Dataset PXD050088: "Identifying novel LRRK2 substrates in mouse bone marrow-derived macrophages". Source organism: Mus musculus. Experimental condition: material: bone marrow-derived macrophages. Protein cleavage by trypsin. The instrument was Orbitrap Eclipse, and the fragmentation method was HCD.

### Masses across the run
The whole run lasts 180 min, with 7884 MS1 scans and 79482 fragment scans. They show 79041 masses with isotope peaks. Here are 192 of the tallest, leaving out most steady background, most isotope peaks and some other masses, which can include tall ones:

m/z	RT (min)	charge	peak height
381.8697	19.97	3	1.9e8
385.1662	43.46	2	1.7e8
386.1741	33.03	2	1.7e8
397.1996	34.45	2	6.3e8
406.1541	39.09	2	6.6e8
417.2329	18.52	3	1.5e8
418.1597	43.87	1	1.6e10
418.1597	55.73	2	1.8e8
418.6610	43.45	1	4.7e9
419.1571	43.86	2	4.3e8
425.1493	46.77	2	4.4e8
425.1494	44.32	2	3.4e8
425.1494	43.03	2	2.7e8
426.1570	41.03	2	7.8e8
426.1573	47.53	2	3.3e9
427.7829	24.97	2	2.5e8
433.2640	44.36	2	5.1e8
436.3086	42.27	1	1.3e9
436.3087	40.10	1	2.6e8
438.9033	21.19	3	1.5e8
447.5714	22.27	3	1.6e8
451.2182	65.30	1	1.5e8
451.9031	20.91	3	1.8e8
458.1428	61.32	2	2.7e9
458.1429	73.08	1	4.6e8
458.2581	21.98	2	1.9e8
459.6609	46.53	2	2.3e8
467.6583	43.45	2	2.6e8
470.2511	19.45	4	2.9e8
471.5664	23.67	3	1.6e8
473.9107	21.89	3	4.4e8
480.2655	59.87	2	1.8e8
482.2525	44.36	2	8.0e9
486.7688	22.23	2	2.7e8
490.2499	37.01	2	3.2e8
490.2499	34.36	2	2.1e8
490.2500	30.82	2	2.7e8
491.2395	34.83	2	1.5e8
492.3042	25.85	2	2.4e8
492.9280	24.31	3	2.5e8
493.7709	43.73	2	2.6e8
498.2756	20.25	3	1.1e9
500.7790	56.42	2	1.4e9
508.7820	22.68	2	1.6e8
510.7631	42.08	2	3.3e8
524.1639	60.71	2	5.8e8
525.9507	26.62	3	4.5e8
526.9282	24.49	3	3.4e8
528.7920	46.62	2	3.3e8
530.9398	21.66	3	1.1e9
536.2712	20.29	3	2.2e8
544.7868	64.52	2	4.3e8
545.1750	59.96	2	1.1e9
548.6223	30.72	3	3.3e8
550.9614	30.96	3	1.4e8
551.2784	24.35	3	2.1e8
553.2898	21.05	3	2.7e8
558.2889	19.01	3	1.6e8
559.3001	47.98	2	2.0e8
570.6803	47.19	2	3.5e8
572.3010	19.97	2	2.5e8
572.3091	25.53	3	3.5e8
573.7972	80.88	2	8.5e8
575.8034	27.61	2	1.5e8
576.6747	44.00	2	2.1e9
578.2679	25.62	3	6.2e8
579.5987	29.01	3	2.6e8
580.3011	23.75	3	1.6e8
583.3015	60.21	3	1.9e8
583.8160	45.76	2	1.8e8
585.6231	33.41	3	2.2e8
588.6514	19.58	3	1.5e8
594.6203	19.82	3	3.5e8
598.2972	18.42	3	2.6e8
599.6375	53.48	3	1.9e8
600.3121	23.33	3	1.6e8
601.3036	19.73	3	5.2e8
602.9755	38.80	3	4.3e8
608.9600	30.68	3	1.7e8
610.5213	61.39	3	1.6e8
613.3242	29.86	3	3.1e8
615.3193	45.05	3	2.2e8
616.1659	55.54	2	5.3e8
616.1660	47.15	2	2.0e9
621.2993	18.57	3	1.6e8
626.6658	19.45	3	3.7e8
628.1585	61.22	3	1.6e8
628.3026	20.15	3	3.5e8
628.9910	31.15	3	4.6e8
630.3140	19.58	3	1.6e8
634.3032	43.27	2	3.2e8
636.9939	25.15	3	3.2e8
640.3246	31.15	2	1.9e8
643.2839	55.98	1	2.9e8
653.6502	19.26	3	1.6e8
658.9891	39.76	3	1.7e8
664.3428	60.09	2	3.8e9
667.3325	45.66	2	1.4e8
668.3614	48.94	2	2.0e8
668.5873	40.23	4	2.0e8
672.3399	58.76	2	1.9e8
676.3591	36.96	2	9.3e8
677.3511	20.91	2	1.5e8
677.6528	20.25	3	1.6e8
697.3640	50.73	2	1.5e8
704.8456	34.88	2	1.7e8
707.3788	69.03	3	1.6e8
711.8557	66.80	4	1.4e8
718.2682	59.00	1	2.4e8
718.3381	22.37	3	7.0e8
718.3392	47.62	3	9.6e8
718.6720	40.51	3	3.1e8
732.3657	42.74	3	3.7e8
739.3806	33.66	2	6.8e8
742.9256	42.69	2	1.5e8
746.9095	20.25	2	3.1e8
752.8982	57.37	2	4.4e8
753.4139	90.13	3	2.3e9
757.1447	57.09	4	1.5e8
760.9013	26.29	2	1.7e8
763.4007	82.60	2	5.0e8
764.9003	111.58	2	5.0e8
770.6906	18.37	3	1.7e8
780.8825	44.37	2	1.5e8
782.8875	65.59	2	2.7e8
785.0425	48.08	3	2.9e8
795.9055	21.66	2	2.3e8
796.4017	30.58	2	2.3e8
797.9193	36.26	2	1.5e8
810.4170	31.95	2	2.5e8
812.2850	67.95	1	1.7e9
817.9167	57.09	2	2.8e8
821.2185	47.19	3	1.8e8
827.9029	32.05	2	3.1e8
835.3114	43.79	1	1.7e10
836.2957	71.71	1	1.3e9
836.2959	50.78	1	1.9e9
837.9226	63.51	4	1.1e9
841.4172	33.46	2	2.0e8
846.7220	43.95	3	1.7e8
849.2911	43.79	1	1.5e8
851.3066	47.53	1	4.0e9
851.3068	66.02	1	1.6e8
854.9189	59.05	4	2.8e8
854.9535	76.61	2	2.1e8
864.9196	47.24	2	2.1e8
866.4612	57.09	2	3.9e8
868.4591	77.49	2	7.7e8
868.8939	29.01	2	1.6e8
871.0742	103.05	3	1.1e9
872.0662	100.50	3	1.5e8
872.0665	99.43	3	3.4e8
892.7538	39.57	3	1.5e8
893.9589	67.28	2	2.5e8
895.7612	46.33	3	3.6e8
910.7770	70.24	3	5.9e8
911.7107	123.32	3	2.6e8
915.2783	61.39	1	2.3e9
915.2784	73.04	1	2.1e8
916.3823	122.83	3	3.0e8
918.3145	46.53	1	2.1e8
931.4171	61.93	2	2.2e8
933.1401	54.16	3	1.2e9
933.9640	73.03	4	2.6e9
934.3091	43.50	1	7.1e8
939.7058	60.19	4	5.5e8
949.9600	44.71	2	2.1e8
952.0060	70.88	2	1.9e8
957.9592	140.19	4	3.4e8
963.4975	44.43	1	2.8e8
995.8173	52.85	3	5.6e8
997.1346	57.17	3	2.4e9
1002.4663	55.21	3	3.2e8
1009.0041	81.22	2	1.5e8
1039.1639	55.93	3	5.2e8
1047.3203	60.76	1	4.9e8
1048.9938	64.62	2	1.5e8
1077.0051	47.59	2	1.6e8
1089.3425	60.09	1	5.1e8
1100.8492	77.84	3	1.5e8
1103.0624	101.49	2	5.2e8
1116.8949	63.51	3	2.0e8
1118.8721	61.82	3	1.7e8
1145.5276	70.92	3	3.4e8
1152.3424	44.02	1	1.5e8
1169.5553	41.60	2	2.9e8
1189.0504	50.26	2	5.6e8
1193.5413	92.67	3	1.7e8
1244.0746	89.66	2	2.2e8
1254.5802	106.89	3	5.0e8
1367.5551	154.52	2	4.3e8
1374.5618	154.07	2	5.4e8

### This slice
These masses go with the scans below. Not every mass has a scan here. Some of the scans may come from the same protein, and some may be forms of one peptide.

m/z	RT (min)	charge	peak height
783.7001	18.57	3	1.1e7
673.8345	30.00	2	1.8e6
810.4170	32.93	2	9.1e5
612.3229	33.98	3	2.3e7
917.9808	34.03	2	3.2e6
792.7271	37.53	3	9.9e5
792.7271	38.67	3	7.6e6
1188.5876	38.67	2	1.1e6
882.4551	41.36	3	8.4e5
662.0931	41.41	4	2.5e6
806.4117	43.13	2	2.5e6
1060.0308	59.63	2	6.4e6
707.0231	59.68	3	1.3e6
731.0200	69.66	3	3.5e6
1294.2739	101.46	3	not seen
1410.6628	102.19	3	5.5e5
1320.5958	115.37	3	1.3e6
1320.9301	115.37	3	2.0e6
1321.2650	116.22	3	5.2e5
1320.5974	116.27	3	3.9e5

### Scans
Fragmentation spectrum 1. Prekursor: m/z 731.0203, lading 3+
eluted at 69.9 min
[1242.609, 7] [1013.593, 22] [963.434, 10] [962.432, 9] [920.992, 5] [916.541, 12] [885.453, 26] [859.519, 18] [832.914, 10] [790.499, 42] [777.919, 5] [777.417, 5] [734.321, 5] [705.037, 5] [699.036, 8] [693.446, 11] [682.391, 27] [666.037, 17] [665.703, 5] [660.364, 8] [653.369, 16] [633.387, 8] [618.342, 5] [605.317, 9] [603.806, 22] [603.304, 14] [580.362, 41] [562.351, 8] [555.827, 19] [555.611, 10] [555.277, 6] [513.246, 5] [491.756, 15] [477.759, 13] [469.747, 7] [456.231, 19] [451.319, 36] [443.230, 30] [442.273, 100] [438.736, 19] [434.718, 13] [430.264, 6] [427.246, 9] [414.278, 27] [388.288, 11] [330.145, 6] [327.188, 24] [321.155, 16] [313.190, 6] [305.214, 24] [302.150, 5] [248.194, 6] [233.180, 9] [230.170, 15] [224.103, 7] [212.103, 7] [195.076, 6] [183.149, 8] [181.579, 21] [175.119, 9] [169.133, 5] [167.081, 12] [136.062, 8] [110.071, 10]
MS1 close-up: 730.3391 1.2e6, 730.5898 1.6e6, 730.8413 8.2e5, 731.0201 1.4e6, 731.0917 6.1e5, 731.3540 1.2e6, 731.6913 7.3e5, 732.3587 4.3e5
First choice: [TMTpro]-HPNYS[Phospho]PPGS[Phospho]PIEK[TMTpro]
Confidence: almost certain, 99%
Next best: n/a
From: Zinc finger transcription factor Trps1 (Trps1, Q925H1)
Interpreted peaks: {"451.319": "y1", "580.362": "y2", "693.446": "y3", "790.499": "y4", "442.273": "b1", "653.369": "b3", "327.188": "b3++", "562.351": "y2-H2O", "859.519": "y5-H3PO4", "430.264": "y5-H3PO4++", "916.541": "y6-H3PO4", "1013.593": "y7-H3PO4", "555.827": "y8-H3PO4++", "885.453": "b5-H3PO4", "443.230": "b5-H3PO4++", "491.756": "b6-H3PO4++", "414.278": "a1", "212.103": "internal PN", "110.071": "imm(H)", "305.214": "intact tag"}

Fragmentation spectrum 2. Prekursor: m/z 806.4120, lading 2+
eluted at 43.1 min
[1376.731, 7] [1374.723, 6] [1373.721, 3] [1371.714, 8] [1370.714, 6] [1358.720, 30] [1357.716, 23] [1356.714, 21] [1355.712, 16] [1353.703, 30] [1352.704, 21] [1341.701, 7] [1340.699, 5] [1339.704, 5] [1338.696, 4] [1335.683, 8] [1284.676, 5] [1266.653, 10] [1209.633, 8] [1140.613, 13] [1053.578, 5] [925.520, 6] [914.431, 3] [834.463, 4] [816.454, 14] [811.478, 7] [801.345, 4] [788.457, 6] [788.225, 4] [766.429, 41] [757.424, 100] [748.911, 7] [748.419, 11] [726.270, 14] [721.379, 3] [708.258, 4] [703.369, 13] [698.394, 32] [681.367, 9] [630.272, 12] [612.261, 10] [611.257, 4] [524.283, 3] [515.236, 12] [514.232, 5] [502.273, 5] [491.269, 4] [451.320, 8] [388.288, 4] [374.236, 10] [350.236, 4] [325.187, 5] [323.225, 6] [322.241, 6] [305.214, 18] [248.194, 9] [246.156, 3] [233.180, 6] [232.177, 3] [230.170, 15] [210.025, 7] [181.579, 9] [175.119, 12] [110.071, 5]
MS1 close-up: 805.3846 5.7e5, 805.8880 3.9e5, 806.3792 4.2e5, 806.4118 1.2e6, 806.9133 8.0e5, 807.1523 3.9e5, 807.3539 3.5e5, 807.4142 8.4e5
First choice: [TMTpro]-S[Phospho]SQNIPVQQAR
Confidence: almost certain, 99%
Next best: n/a
From: BLOC-3 complex member HPS1 (Hps1, O08983)
Interpreted peaks: {"175.119": "y1", "246.156": "y2", "502.273": "y4", "698.394": "y6", "811.478": "y7", "925.520": "y8", "1053.578": "y9", "1140.613": "y10", "801.345": "b4", "914.431": "b5", "681.367": "y6-NH3", "703.369": "b4-H3PO4", "816.454": "b5-H3PO4", "757.424": "prec-H3PO4++", "325.187": "internal NIP", "524.283": "internal PVQQA", "305.214": "intact tag"}

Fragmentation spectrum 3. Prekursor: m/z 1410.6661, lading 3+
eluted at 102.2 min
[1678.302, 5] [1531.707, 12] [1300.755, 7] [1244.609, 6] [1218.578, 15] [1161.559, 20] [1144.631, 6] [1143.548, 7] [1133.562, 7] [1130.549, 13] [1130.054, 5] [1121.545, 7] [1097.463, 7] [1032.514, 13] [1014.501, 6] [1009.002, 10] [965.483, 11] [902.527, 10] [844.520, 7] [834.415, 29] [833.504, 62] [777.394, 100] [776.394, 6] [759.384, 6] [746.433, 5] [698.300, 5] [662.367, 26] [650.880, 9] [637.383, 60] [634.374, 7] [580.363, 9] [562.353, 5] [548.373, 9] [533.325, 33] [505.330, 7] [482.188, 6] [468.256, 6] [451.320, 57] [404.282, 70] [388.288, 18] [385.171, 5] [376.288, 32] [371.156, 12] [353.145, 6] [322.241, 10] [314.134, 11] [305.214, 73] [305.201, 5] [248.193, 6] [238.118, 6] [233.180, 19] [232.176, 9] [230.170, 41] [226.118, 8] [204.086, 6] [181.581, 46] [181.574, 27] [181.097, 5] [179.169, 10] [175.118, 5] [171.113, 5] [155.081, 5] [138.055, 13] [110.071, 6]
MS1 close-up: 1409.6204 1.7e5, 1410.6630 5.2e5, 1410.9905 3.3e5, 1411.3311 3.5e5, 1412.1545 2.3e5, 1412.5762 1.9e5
First choice: [TMTpro]-VEEDGPTEGPTDILDQNSPQC[Carbamidomethyl]EDREIS[Phospho]PVGEK[TMTpro] as its M+1 isotope
Confidence: almost certain, 99%
Next best: n/a
From: Leucine-rich repeat flightless-interacting protein 1 (Lrrfip1, Q3UZ39)
Interpreted peaks: {"451.320": "y1", "580.363": "y2", "637.383": "y3", "833.504": "y5", "404.282": "b1", "533.325": "b2", "662.367": "b3", "777.394": "b4", "834.415": "b5", "1032.514": "b7", "1161.559": "b8", "1218.578": "b9", "1531.707": "b12", "562.353": "y2-H2O", "902.527": "y6-H3PO4", "1300.755": "y9-H3PO4", "650.880": "y9-H3PO4++", "965.483": "y14-H3PO4++", "1009.002": "y15-H3PO4++", "1130.054": "y17-H3PO4++", "759.384": "b4-H2O", "1014.501": "b7-H2O", "1143.548": "b8-H2O", "376.288": "a1", "505.330": "a2", "634.374": "a3", "1133.562": "a8", "155.081": "internal GP", "226.118": "internal PQ", "314.134": "internal PTD", "371.156": "internal DGPT", "385.171": "internal GPTE", "305.214": "intact tag", "1130.549": "y17-H3PO4++ M+1"}

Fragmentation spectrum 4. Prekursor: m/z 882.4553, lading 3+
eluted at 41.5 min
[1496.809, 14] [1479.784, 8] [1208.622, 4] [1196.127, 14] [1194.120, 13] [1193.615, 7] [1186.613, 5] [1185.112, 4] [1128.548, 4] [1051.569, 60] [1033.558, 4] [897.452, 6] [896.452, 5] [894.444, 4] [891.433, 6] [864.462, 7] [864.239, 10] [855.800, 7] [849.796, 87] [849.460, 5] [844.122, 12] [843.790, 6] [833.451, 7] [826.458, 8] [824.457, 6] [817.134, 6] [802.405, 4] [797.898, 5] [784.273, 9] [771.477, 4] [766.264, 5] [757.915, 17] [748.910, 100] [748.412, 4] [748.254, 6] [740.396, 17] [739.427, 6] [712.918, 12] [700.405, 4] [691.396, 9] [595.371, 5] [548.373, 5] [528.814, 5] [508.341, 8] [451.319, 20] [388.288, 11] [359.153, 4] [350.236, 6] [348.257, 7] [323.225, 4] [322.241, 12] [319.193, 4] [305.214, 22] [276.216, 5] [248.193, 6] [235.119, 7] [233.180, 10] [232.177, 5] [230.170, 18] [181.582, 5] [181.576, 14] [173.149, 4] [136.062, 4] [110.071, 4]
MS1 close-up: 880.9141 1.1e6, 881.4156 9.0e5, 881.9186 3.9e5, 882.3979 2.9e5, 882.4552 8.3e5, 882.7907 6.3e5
First choice: [TMTpro]-IRAGS[Phospho]REPVEDPQSGSSGK[TMTpro]
Confidence: almost certain, 99%
Next best: n/a
From: Leucine-rich repeat flightless-interacting protein 1 (Lrrfip1, Q3UZ39)
Interpreted peaks: {"451.319": "y1", "508.341": "y2", "595.371": "y3", "739.427": "y5", "826.458": "y6", "1051.569": "y8", "323.225": "b3++", "797.898": "b11++", "1033.558": "y8-H2O", "771.477": "b5-H3PO4", "528.814": "b7-H3PO4++", "691.396": "b10-H3PO4++", "1496.809": "b11-H3PO4", "748.910": "b11-H3PO4++", "849.796": "prec-H3PO4+++", "305.214": "intact tag"}

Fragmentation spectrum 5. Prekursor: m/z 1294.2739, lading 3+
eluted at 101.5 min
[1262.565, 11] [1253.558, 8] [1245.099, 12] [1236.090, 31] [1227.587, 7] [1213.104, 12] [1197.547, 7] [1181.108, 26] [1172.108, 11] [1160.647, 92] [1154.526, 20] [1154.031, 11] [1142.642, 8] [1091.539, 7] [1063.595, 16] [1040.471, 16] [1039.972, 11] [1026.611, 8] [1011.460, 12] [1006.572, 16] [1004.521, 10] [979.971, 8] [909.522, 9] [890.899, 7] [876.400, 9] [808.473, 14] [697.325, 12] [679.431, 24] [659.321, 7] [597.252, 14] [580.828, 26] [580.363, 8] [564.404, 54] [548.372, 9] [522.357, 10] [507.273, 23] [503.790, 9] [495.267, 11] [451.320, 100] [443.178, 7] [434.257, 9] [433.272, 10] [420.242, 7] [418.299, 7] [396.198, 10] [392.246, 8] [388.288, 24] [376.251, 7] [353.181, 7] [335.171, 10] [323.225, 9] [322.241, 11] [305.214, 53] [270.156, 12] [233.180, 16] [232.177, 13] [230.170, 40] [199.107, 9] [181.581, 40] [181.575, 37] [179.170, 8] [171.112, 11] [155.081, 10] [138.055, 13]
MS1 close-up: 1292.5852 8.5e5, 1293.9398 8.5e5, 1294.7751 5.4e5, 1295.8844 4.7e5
First choice: [TMTpro]-SDSRASNS[Phospho]PEQSSC[Carbamidomethyl]LEGLDSEVPGPTEDLK[TMTpro] as its M+1 isotope
Confidence: more likely than not, 80%
Next best: [TMTpro]-SDSRAS[Phospho]NSPEQSSC[Carbamidomethyl]LEGLDSEVPGPTEDLK[TMTpro] as its M+1 isotope (less likely, 10%); [TMTpro]-SDS[Phospho]RASNSPEQSSC[Carbamidomethyl]LEGLDSEVPGPTEDLK[TMTpro] as its M+1 isotope (less likely, 5%)
From: Leucine-rich repeat flightless-interacting protein 1 (Lrrfip1, Q3UZ39)
Interpreted peaks, taking the likeliest candidate: {"451.320": "y1", "564.404": "y2", "679.431": "y3", "808.473": "y4", "909.522": "y5", "1006.572": "y6", "503.790": "y6++", "1063.595": "y7", "1160.647": "y8", "580.828": "y8++", "392.246": "b1", "507.273": "b2", "1142.642": "y8-H2O", "1091.539": "b8-H3PO4", "659.321": "b10-H3PO4++", "1011.460": "b16-H3PO4++", "1039.972": "b17-H3PO4++", "1154.031": "b19-H3PO4++", "1197.547": "b20-H3PO4++", "155.081": "internal PG", "171.112": "internal GL", "199.107": "internal PT", "353.181": "internal PGPT", "443.178": "internal PTED", "597.252": "internal PGPTED", "305.214": "intact tag", "1040.471": "b17-H3PO4++ M+1", "1154.526": "b19-H3PO4++ M+1"}

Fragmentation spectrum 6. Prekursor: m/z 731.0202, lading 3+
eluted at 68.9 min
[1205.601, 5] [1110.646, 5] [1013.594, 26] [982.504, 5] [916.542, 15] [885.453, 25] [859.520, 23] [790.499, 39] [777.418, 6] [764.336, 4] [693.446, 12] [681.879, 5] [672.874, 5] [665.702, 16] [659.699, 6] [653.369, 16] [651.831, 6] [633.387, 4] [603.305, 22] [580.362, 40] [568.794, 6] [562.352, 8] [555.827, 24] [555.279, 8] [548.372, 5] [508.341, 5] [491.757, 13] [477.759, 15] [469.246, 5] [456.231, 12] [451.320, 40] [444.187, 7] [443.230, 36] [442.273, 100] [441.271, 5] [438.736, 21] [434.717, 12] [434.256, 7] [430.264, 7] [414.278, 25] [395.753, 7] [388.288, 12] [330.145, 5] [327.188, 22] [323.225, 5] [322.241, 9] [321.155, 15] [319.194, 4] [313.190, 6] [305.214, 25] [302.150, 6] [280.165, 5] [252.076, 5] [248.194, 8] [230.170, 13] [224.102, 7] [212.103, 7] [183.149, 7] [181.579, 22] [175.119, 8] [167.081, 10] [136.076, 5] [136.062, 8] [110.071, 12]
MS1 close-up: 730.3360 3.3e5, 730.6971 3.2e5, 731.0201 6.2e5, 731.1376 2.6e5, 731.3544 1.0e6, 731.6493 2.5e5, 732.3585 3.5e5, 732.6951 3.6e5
The same precursor as scan 1. Shared peaks include that scan's b1, b3, b3++, y1, y2, y3 and y4.
First choice: [TMTpro]-HPNYS[Phospho]PPGS[Phospho]PIEK[TMTpro]
Confidence: almost certain, 99%
Next best: n/a
From: Zinc finger transcription factor Trps1 (Trps1, Q925H1)
Interpreted peaks: {"451.320": "y1", "580.362": "y2", "693.446": "y3", "790.499": "y4", "395.753": "y4++", "442.273": "b1", "653.369": "b3", "327.188": "b3++", "562.352": "y2-H2O", "859.520": "y5-H3PO4", "430.264": "y5-H3PO4++", "916.542": "y6-H3PO4", "1013.594": "y7-H3PO4", "1110.646": "y8-H3PO4", "555.827": "y8-H3PO4++", "885.453": "b5-H3PO4", "443.230": "b5-H3PO4++", "982.504": "b6-H3PO4", "491.757": "b6-H3PO4++", "568.794": "b8-H3PO4++", "414.278": "a1", "212.103": "internal PN", "110.071": "imm(H)", "136.076": "imm(Y)", "305.214": "intact tag"}

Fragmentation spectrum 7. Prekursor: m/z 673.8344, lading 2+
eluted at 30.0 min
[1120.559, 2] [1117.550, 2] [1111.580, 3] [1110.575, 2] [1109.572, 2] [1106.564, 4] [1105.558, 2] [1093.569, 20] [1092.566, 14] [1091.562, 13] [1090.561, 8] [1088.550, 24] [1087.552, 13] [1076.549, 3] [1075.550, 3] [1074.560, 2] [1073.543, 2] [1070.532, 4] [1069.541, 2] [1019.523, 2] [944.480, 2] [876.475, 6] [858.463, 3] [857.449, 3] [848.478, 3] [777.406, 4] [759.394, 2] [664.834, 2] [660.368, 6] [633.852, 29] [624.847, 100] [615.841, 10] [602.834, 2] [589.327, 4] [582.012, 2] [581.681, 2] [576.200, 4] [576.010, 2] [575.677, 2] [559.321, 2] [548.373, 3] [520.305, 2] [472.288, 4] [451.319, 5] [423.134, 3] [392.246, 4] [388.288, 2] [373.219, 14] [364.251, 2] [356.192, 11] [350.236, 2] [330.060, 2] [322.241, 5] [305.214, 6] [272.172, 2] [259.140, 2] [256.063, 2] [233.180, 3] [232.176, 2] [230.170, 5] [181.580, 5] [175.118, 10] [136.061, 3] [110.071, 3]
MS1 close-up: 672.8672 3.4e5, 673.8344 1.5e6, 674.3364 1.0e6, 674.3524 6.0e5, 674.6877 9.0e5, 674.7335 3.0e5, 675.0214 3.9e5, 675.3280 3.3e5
First choice: [TMTpro]-SQS[Phospho]TSVPTR
Confidence: almost certain, 99%
Next best: n/a
From: BLOC-3 complex member HPS1 (Hps1, O08983)
Interpreted peaks: {"175.118": "y1", "373.219": "y3", "472.288": "y4", "559.321": "y5", "660.368": "y6", "392.246": "b1", "520.305": "b2", "259.140": "y2-NH3", "356.192": "y3-NH3", "857.449": "y8-H3PO4", "589.327": "b3-H3PO4", "777.406": "b5-H3PO4", "876.475": "b6-H3PO4", "364.251": "a1", "624.847": "prec-H3PO4++", "664.834": "prec-H2O++", "305.214": "intact tag"}

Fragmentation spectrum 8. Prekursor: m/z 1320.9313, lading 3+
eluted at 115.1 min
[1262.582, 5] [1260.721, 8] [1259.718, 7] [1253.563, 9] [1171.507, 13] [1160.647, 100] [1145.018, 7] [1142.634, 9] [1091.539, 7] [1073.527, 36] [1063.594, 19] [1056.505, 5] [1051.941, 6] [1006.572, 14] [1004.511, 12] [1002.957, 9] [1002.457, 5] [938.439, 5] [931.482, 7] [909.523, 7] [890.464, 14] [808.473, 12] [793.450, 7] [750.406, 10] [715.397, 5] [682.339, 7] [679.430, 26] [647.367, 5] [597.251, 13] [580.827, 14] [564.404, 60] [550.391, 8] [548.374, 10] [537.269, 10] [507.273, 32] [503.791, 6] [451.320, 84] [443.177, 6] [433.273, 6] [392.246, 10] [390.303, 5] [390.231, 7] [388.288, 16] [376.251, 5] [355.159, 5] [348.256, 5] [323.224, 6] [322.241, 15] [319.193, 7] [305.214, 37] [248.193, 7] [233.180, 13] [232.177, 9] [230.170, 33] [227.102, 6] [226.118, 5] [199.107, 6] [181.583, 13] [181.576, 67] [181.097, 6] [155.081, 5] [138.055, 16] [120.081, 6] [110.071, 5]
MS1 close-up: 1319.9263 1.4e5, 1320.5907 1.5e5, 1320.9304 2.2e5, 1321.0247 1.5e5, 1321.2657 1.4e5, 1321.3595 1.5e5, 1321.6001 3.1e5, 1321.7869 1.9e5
First choice: [TMTpro]-SDSRASNS[Phospho]PEQSS[Phospho]C[Carbamidomethyl]LEGLDSEVPGPTEDLK[TMTpro] as its M+1 isotope
Confidence: less likely, 15%
Next best: [TMTpro]-SDSRASNS[Phospho]PEQS[Phospho]SC[Carbamidomethyl]LEGLDSEVPGPTEDLK[TMTpro] as its M+1 isotope (less likely, 15%); [TMTpro]-SDSRASNS[Phospho]PEQSSC[Carbamidomethyl]LEGLDS[Phospho]EVPGPTEDLK[TMTpro] as its M+1 isotope (less likely, 10%); [TMTpro]-SDSRAS[Phospho]NSPEQSS[Phospho]C[Carbamidomethyl]LEGLDSEVPGPTEDLK[TMTpro] as its M+1 isotope (less likely, 10%)
From: Leucine-rich repeat flightless-interacting protein 1 (Lrrfip1, Q3UZ39), if the peptide is right
Interpreted peaks, taking the likeliest candidate: {"451.320": "y1", "564.404": "y2", "679.430": "y3", "808.473": "y4", "909.523": "y5", "1006.572": "y6", "503.791": "y6++", "1063.594": "y7", "1160.647": "y8", "580.827": "y8++", "1259.718": "y9", "392.246": "b1", "507.273": "b2", "750.406": "b4", "1142.634": "y8-H2O", "1073.527": "y17-NH3++", "890.464": "b6-H2O", "1004.511": "b7-H2O", "1091.539": "b8-H3PO4", "1171.507": "b8-H2O", "155.081": "internal PG", "181.097": "internal PT-H2O", "199.107": "internal PT", "227.102": "internal PE", "355.159": "internal PEQ", "443.177": "internal PTED", "597.251": "internal PGPTED", "305.214": "intact tag", "1260.721": "y9 M+1"}

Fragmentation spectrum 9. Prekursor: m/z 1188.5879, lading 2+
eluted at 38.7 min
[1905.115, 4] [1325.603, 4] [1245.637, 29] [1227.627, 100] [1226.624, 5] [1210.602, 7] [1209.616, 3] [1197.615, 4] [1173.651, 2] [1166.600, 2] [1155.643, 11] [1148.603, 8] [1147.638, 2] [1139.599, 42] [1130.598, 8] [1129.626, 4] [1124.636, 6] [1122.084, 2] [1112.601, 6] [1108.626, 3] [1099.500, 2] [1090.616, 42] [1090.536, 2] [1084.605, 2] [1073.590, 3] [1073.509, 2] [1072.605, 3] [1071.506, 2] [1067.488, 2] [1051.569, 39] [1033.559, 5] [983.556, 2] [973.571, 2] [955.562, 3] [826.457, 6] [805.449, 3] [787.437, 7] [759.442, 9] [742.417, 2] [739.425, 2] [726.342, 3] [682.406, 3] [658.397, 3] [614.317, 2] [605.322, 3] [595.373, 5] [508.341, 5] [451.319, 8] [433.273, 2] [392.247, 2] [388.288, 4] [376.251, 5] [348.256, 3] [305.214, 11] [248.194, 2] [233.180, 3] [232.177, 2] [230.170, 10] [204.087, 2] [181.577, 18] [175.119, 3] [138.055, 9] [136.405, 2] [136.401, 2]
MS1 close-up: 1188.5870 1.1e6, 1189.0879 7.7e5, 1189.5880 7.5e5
Against scan 4, the neutral mass is about 269.18 Da lighter. Recurring here: scan 4's y1, y2, y3, y5, y6 and y8.
First choice: [TMTpro]-AGS[Phospho]REPVEDPQSGSSGK[TMTpro]
Confidence: almost certain, 99%
Next best: n/a
From: Leucine-rich repeat flightless-interacting protein 1 (Lrrfip1, Q3UZ39)
Interpreted peaks: {"451.319": "y1", "508.341": "y2", "595.373": "y3", "682.406": "y4", "739.425": "y5", "826.457": "y6", "1051.569": "y8", "1166.600": "y9", "376.251": "b1", "433.273": "b2", "1325.603": "b9", "1033.559": "y8-H2O", "658.397": "b4-H3PO4", "787.437": "b5-H3PO4", "983.556": "b7-H3PO4", "1112.601": "b8-H3PO4", "1227.627": "b9-H3PO4", "614.317": "b9-H3PO4++", "348.256": "a1", "1139.599": "prec-H3PO4++", "305.214": "intact tag"}

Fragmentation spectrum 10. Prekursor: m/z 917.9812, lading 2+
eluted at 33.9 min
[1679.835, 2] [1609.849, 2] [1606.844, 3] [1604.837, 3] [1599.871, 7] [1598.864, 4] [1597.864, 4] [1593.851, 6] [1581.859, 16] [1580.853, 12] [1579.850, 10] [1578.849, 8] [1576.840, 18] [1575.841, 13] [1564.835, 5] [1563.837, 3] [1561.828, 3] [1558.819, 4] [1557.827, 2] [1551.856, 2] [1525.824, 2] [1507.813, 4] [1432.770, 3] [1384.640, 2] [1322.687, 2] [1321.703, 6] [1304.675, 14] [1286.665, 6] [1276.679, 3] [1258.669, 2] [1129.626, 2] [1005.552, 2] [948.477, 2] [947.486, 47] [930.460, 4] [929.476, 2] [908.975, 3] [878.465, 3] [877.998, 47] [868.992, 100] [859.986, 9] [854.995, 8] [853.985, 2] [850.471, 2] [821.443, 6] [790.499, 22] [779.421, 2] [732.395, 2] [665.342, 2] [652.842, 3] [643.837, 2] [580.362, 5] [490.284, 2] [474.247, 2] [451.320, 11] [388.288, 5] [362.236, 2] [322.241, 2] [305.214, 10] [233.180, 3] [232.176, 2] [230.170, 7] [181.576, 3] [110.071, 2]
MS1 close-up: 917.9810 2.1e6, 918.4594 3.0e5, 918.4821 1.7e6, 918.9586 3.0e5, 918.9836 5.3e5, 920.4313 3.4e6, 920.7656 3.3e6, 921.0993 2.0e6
First choice: [TMTpro]-GSSERGS[Phospho]PIEK[TMTpro]
Confidence: almost certain, 99%
Next best: n/a
From: Zinc finger transcription factor Trps1 (Trps1, Q925H1)
Interpreted peaks: {"451.320": "y1", "580.362": "y2", "790.499": "y4", "362.236": "b1", "665.342": "b4", "821.443": "b5", "878.465": "b6", "1384.640": "b10", "947.486": "b7-H3PO4", "474.247": "b7-H3PO4++", "1286.665": "b10-H3PO4", "643.837": "b10-H3PO4++", "850.471": "a6", "868.992": "prec-H3PO4++", "908.975": "prec-H2O++", "305.214": "intact tag"}

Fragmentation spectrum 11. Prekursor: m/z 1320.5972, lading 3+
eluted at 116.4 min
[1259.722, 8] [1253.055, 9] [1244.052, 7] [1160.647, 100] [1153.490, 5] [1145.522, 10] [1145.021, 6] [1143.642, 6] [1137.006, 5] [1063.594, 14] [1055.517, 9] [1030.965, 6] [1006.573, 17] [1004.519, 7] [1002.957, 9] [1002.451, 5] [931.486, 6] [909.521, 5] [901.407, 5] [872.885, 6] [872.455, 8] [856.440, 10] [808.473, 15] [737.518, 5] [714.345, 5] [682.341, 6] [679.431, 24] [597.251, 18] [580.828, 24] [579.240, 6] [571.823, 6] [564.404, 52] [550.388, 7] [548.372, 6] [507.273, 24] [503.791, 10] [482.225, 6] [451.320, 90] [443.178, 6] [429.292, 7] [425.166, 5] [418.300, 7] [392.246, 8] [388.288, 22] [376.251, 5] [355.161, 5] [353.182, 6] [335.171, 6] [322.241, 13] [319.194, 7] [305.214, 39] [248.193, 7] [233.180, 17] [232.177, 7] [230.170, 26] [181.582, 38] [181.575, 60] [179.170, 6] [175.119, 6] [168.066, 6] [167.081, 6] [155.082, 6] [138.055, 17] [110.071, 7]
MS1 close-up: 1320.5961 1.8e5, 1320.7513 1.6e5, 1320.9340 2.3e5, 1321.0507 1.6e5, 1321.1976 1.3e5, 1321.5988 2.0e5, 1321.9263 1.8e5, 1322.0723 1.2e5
First choice: [TMTpro]-SDS[Phospho]RASNS[Phospho]PEQSSC[Carbamidomethyl]LEGLDSEVPGPTEDLK[TMTpro]
Confidence: less likely, 20%
Next best: [TMTpro]-SDSRASNS[Phospho]PEQSS[Phospho]C[Carbamidomethyl]LEGLDSEVPGPTEDLK[TMTpro] (less likely, 10%); [TMTpro]-SDSRASNS[Phospho]PEQS[Phospho]SC[Carbamidomethyl]LEGLDSEVPGPTEDLK[TMTpro] (less likely, 10%); [TMTpro]-SDSRAS[Phospho]NS[Phospho]PEQSSC[Carbamidomethyl]LEGLDSEVPGPTEDLK[TMTpro] (less likely, 10%)
From: Leucine-rich repeat flightless-interacting protein 1 (Lrrfip1, Q3UZ39), if the peptide is right
Interpreted peaks, taking the likeliest candidate: {"451.320": "y1", "564.404": "y2", "679.431": "y3", "808.473": "y4", "909.521": "y5", "1006.573": "y6", "503.791": "y6++", "1063.594": "y7", "1160.647": "y8", "580.828": "y8++", "1259.722": "y9", "392.246": "b1", "507.273": "b2", "901.407": "b5", "571.823": "y8-H2O++", "872.455": "y14-NH3++", "155.082": "internal PG", "353.182": "internal PGPT", "355.161": "internal PEQ", "443.178": "internal PTED", "482.225": "internal PGPTE", "597.251": "internal PGPTED", "305.214": "intact tag"}

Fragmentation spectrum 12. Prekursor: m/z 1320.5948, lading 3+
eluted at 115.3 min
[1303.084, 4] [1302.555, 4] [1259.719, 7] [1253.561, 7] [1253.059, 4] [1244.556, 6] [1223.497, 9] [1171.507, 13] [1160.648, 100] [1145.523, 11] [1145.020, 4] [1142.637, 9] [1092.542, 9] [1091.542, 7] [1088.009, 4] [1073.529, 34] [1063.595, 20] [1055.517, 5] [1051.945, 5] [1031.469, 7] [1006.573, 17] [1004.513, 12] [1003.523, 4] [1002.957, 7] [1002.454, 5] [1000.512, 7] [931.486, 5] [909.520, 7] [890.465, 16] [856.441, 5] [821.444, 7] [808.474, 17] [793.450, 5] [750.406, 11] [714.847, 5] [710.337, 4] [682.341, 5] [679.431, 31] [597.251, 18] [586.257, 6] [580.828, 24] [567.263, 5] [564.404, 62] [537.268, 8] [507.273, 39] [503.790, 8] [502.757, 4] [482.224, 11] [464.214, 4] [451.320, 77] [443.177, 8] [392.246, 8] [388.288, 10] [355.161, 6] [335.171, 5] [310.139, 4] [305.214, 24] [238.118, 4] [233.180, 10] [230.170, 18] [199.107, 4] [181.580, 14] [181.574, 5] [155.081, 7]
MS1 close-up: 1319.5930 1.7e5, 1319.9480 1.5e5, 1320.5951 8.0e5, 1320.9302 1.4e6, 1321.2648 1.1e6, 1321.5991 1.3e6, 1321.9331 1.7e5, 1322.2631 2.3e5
First choice: [TMTpro]-SDSRAS[Phospho]NS[Phospho]PEQSSC[Carbamidomethyl]LEGLDSEVPGPTEDLK[TMTpro]
Confidence: more likely than not, 70%
Next best: [TMTpro]-SDSRAS[Phospho]NSPEQSS[Phospho]C[Carbamidomethyl]LEGLDSEVPGPTEDLK[TMTpro] (less likely, 5%); [TMTpro]-SDSRAS[Phospho]NSPEQS[Phospho]SC[Carbamidomethyl]LEGLDSEVPGPTEDLK[TMTpro] (less likely, 5%)
From: Leucine-rich repeat flightless-interacting protein 1 (Lrrfip1, Q3UZ39)
Interpreted peaks, taking the likeliest candidate: {"451.320": "y1", "564.404": "y2", "679.431": "y3", "808.474": "y4", "909.520": "y5", "1006.573": "y6", "503.790": "y6++", "1063.595": "y7", "1160.648": "y8", "580.828": "y8++", "1259.719": "y9", "392.246": "b1", "507.273": "b2", "750.406": "b4", "821.444": "b5", "1142.637": "y8-H2O", "1073.529": "y17-NH3++", "890.465": "b6-H3PO4", "1004.513": "b7-H3PO4", "502.757": "b7-H3PO4++", "1171.507": "b8-H3PO4", "586.257": "b8-H3PO4++", "793.450": "a5", "155.081": "internal PG", "199.107": "internal PT", "355.161": "internal PEQ", "443.177": "internal PTED", "482.224": "internal PGPTE", "597.251": "internal PGPTED", "305.214": "intact tag"}

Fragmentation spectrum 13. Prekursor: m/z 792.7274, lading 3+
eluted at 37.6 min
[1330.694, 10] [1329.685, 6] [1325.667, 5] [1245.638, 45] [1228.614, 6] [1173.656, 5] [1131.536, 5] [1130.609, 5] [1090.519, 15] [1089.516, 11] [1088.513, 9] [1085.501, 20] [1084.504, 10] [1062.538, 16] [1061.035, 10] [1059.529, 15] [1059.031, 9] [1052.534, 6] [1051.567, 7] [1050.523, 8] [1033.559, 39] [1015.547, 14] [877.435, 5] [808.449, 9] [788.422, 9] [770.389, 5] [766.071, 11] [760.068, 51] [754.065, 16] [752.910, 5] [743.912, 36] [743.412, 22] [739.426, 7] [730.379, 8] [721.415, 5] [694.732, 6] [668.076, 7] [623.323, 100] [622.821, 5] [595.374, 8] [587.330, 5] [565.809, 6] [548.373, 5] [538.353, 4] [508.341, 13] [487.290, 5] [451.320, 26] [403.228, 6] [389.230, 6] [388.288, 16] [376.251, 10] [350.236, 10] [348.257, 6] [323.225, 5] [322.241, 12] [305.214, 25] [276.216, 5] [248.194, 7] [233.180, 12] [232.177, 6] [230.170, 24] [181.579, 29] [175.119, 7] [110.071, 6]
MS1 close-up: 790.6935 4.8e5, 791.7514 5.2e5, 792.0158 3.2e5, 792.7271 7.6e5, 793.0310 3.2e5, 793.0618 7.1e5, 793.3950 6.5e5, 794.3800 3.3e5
Same neutral mass as scan 9, in a different charge state. A modification may sit on another residue here, which would move the fragments between the two sites. Shared peaks include scan 9's b1, y1, y2, y3 and y5.
First choice: [TMTpro]-AGSREPVEDPQS[Phospho]GSSGK[TMTpro]
Confidence: almost certain, 98%
Next best: n/a
From: Leucine-rich repeat flightless-interacting protein 1 (Lrrfip1, Q3UZ39)
Interpreted peaks: {"451.320": "y1", "508.341": "y2", "595.374": "y3", "739.426": "y5", "1131.536": "y8", "376.251": "b1", "403.228": "b5++", "1130.609": "b8", "565.809": "b8++", "1245.638": "b9", "623.323": "b9++", "721.415": "y5-H2O", "808.449": "y6-H3PO4", "1033.559": "y8-H3PO4", "788.422": "b5-NH3", "1228.614": "b9-NH3", "1325.667": "b10-NH3", "770.389": "b12-H3PO4++", "348.257": "a1", "760.068": "prec-H3PO4+++", "305.214": "intact tag"}

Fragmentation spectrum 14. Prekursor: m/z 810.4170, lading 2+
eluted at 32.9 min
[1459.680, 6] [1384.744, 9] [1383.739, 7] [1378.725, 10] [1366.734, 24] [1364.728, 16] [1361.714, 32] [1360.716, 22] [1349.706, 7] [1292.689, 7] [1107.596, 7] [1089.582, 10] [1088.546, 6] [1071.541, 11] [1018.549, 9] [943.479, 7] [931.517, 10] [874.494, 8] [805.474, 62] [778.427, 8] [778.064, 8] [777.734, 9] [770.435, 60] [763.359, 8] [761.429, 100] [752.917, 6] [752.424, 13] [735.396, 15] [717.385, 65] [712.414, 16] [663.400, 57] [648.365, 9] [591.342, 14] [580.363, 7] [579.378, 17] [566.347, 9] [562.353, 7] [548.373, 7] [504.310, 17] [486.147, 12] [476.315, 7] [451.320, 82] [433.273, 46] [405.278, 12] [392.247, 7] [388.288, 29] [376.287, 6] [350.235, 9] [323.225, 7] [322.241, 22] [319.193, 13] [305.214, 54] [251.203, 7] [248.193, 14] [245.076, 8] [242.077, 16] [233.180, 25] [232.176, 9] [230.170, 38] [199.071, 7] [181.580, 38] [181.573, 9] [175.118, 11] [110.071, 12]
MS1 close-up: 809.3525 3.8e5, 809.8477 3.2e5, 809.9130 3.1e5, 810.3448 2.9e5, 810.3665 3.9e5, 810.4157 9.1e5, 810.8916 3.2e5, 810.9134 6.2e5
First choice: [TMTpro]-QASGS[Phospho]PEQK[TMTpro]
Confidence: almost certain, 99%
Next best: n/a
From: Leucine-rich repeat flightless-interacting protein 1 (Lrrfip1, Q3UZ39)
Interpreted peaks: {"451.320": "y1", "579.378": "y2", "805.474": "y4", "433.273": "b1", "504.310": "b2", "591.342": "b3", "648.365": "b4", "562.353": "y2-NH3", "874.494": "y5-H3PO4", "931.517": "y6-H3PO4", "1018.549": "y7-H3PO4", "1089.582": "y8-H3PO4", "717.385": "b5-H3PO4", "943.479": "b7-H3PO4", "1071.541": "b8-H3PO4", "405.278": "a1", "476.315": "a2", "761.429": "prec-H3PO4++", "305.214": "intact tag"}

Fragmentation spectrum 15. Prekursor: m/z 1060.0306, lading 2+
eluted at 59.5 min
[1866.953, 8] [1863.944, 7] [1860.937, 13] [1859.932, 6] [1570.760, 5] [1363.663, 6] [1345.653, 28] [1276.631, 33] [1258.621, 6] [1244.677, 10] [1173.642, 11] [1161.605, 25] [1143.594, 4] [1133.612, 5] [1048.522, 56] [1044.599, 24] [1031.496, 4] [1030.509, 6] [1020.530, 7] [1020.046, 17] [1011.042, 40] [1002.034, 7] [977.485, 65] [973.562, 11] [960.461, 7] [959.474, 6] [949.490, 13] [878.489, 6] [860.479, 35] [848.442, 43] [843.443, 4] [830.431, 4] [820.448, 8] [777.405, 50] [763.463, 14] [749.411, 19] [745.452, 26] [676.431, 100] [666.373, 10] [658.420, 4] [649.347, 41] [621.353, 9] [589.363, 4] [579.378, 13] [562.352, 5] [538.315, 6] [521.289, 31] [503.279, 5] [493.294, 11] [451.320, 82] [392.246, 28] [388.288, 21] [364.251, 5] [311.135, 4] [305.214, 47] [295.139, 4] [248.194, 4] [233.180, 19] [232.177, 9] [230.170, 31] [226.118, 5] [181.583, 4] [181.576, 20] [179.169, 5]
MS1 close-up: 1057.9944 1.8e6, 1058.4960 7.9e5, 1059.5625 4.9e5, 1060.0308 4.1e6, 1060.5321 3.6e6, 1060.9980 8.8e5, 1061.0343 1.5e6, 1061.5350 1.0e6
First choice: [TMTpro]-SEQQAEALDS[Phospho]PQK[TMTpro]
Confidence: almost certain, 99%
Next best: n/a
From: Leucine-rich repeat flightless-interacting protein 1 (Lrrfip1, Q3UZ39)
Interpreted peaks: {"451.320": "y1", "579.378": "y2", "676.431": "y3", "392.246": "b1", "521.289": "b2", "649.347": "b3", "777.405": "b4", "848.442": "b5", "977.485": "b6", "1048.522": "b7", "1161.605": "b8", "1276.631": "b9", "562.352": "y2-NH3", "658.420": "y3-H2O", "745.452": "y4-H3PO4", "860.479": "y5-H3PO4", "973.562": "y6-H3PO4", "1044.599": "y7-H3PO4", "1173.642": "y8-H3PO4", "1244.677": "y9-H3PO4", "503.279": "b2-H2O", "830.431": "b5-H2O", "959.474": "b6-H2O", "960.461": "b6-NH3", "1030.509": "b7-H2O", "1031.496": "b7-NH3", "1143.594": "b8-H2O", "1258.621": "b9-H2O", "1345.653": "b10-H3PO4", "1570.760": "b12-H3PO4", "364.251": "a1", "493.294": "a2", "621.353": "a3", "749.411": "a4", "820.448": "a5", "949.490": "a6", "1020.530": "a7", "1133.612": "a8", "1011.042": "prec-H3PO4++", "226.118": "internal PQ", "305.214": "intact tag"}

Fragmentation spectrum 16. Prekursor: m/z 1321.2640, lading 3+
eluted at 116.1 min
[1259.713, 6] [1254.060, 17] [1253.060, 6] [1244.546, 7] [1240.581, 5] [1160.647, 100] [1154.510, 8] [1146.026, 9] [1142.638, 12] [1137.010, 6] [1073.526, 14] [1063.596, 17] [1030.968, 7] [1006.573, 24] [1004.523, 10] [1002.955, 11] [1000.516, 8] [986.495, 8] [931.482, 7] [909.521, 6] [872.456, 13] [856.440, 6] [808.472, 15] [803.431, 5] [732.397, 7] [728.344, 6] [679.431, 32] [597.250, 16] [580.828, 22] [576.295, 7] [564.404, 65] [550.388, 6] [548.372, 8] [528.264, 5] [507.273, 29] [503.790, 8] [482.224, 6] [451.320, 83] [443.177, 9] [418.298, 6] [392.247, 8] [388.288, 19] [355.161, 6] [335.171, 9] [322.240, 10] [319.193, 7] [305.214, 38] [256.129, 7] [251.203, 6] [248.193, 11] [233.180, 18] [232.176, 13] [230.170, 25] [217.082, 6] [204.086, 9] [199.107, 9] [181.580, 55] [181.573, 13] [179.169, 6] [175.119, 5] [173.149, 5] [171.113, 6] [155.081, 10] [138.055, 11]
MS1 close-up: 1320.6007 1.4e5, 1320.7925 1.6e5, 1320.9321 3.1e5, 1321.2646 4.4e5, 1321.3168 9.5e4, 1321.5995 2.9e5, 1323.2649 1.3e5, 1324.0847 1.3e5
First choice: [TMTpro]-SDS[Phospho]RASNS[Phospho]PEQSSC[Carbamidomethyl]LEGLDSEVPGPTEDLK[TMTpro] as its M+2 isotope
Confidence: about even, 40%
Next best: [TMTpro]-SDSRASNS[Phospho]PEQSS[Phospho]C[Carbamidomethyl]LEGLDSEVPGPTEDLK[TMTpro] as its M+2 isotope (less likely, 5%); [TMTpro]-SDSRASNS[Phospho]PEQS[Phospho]SC[Carbamidomethyl]LEGLDSEVPGPTEDLK[TMTpro] as its M+2 isotope (less likely, 5%); [TMTpro]-SDS[Phospho]RASNSPEQSS[Phospho]C[Carbamidomethyl]LEGLDSEVPGPTEDLK[TMTpro] as its M+2 isotope (less likely, 5%)
From: Leucine-rich repeat flightless-interacting protein 1 (Lrrfip1, Q3UZ39), if the peptide is right
Interpreted peaks, taking the likeliest candidate: {"451.320": "y1", "564.404": "y2", "679.431": "y3", "808.472": "y4", "909.521": "y5", "1006.573": "y6", "503.790": "y6++", "1063.596": "y7", "1160.647": "y8", "580.828": "y8++", "1259.713": "y9", "392.247": "b1", "507.273": "b2", "1142.638": "y8-H2O", "872.456": "y14-NH3++", "1073.526": "y17-NH3++", "576.295": "b3-H3PO4", "732.397": "b4-H3PO4", "803.431": "b5-H3PO4", "155.081": "internal PG", "171.113": "internal GL", "199.107": "internal PT", "217.082": "internal SE", "256.129": "internal GPT", "355.161": "internal PEQ", "443.177": "internal PTED", "482.224": "internal PGPTE", "597.250": "internal PGPTED", "305.214": "intact tag"}

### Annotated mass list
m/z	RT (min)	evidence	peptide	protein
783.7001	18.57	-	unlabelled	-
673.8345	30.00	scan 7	[TMTpro]-SQS[Phospho]TSVPTR	Hps1
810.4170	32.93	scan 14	[TMTpro]-QASGS[Phospho]PEQK[TMTpro]	Lrrfip1
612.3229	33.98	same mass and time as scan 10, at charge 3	[TMTpro]-GSSERGS[Phospho]PIEK[TMTpro]	Trps1
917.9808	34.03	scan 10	[TMTpro]-GSSERGS[Phospho]PIEK[TMTpro]	Trps1
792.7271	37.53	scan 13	[TMTpro]-AGSREPVEDPQS[Phospho]GSSGK[TMTpro]	Lrrfip1
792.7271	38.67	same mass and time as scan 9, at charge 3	[TMTpro]-AGS[Phospho]REPVEDPQSGSSGK[TMTpro]	Lrrfip1
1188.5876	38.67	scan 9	[TMTpro]-AGS[Phospho]REPVEDPQSGSSGK[TMTpro]	Lrrfip1
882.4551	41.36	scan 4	[TMTpro]-IRAGS[Phospho]REPVEDPQSGSSGK[TMTpro]	Lrrfip1
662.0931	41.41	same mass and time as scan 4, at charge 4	[TMTpro]-IRAGS[Phospho]REPVEDPQSGSSGK[TMTpro]	Lrrfip1
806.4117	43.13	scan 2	[TMTpro]-S[Phospho]SQNIPVQQAR	Hps1
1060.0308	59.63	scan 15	[TMTpro]-SEQQAEALDS[Phospho]PQK[TMTpro]	Lrrfip1
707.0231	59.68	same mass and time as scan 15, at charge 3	[TMTpro]-SEQQAEALDS[Phospho]PQK[TMTpro]	Lrrfip1
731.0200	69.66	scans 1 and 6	[TMTpro]-HPNYS[Phospho]PPGS[Phospho]PIEK[TMTpro]	Trps1
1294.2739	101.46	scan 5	[TMTpro]-SDSRASNS[Phospho]PEQSSC[Carbamidomethyl]LEGLDSEVPGPTEDLK[TMTpro] as its M+1 isotope (site uncertain)	Lrrfip1
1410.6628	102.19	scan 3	[TMTpro]-VEEDGPTEGPTDILDQNSPQC[Carbamidomethyl]EDREIS[Phospho]PVGEK[TMTpro] as its M+1 isotope	Lrrfip1
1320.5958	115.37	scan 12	[TMTpro]-SDSRAS[Phospho]NS[Phospho]PEQSSC[Carbamidomethyl]LEGLDSEVPGPTEDLK[TMTpro] (site uncertain)	Lrrfip1
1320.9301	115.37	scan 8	[TMTpro]-SDSRASNS[Phospho]PEQSS[Phospho]C[Carbamidomethyl]LEGLDSEVPGPTEDLK[TMTpro] as its M+1 isotope (only a guess)	Lrrfip1, if the peptide is right
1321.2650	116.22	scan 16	[TMTpro]-SDS[Phospho]RASNS[Phospho]PEQSSC[Carbamidomethyl]LEGLDSEVPGPTEDLK[TMTpro] as its M+2 isotope (only a guess)	Lrrfip1, if the peptide is right
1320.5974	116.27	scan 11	[TMTpro]-SDS[Phospho]RASNS[Phospho]PEQSSC[Carbamidomethyl]LEGLDSEVPGPTEDLK[TMTpro] (only a guess)	Lrrfip1, if the peptide is right

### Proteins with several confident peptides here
- Scans 1, 6 and 10: 2 peptides of Zinc finger transcription factor Trps1 (Trps1, Q925H1). These scans cover residues 1060-1070 and 1077-1089 of its 1281 residues.
- Scans 2 and 7: 2 peptides of BLOC-3 complex member HPS1 (Hps1, O08983). These scans cover residues 269-288 of its 704 residues.
- Scans 3, 4, 5, 9, 12, 13, 14 and 15: 6 peptides of Leucine-rich repeat flightless-interacting protein 1 (Lrrfip1, Q3UZ39). These scans cover residues 341-370, 538-550, 601-628 and 632-663 of its 729 residues. Scans 8, 11 and 16 may belong here too.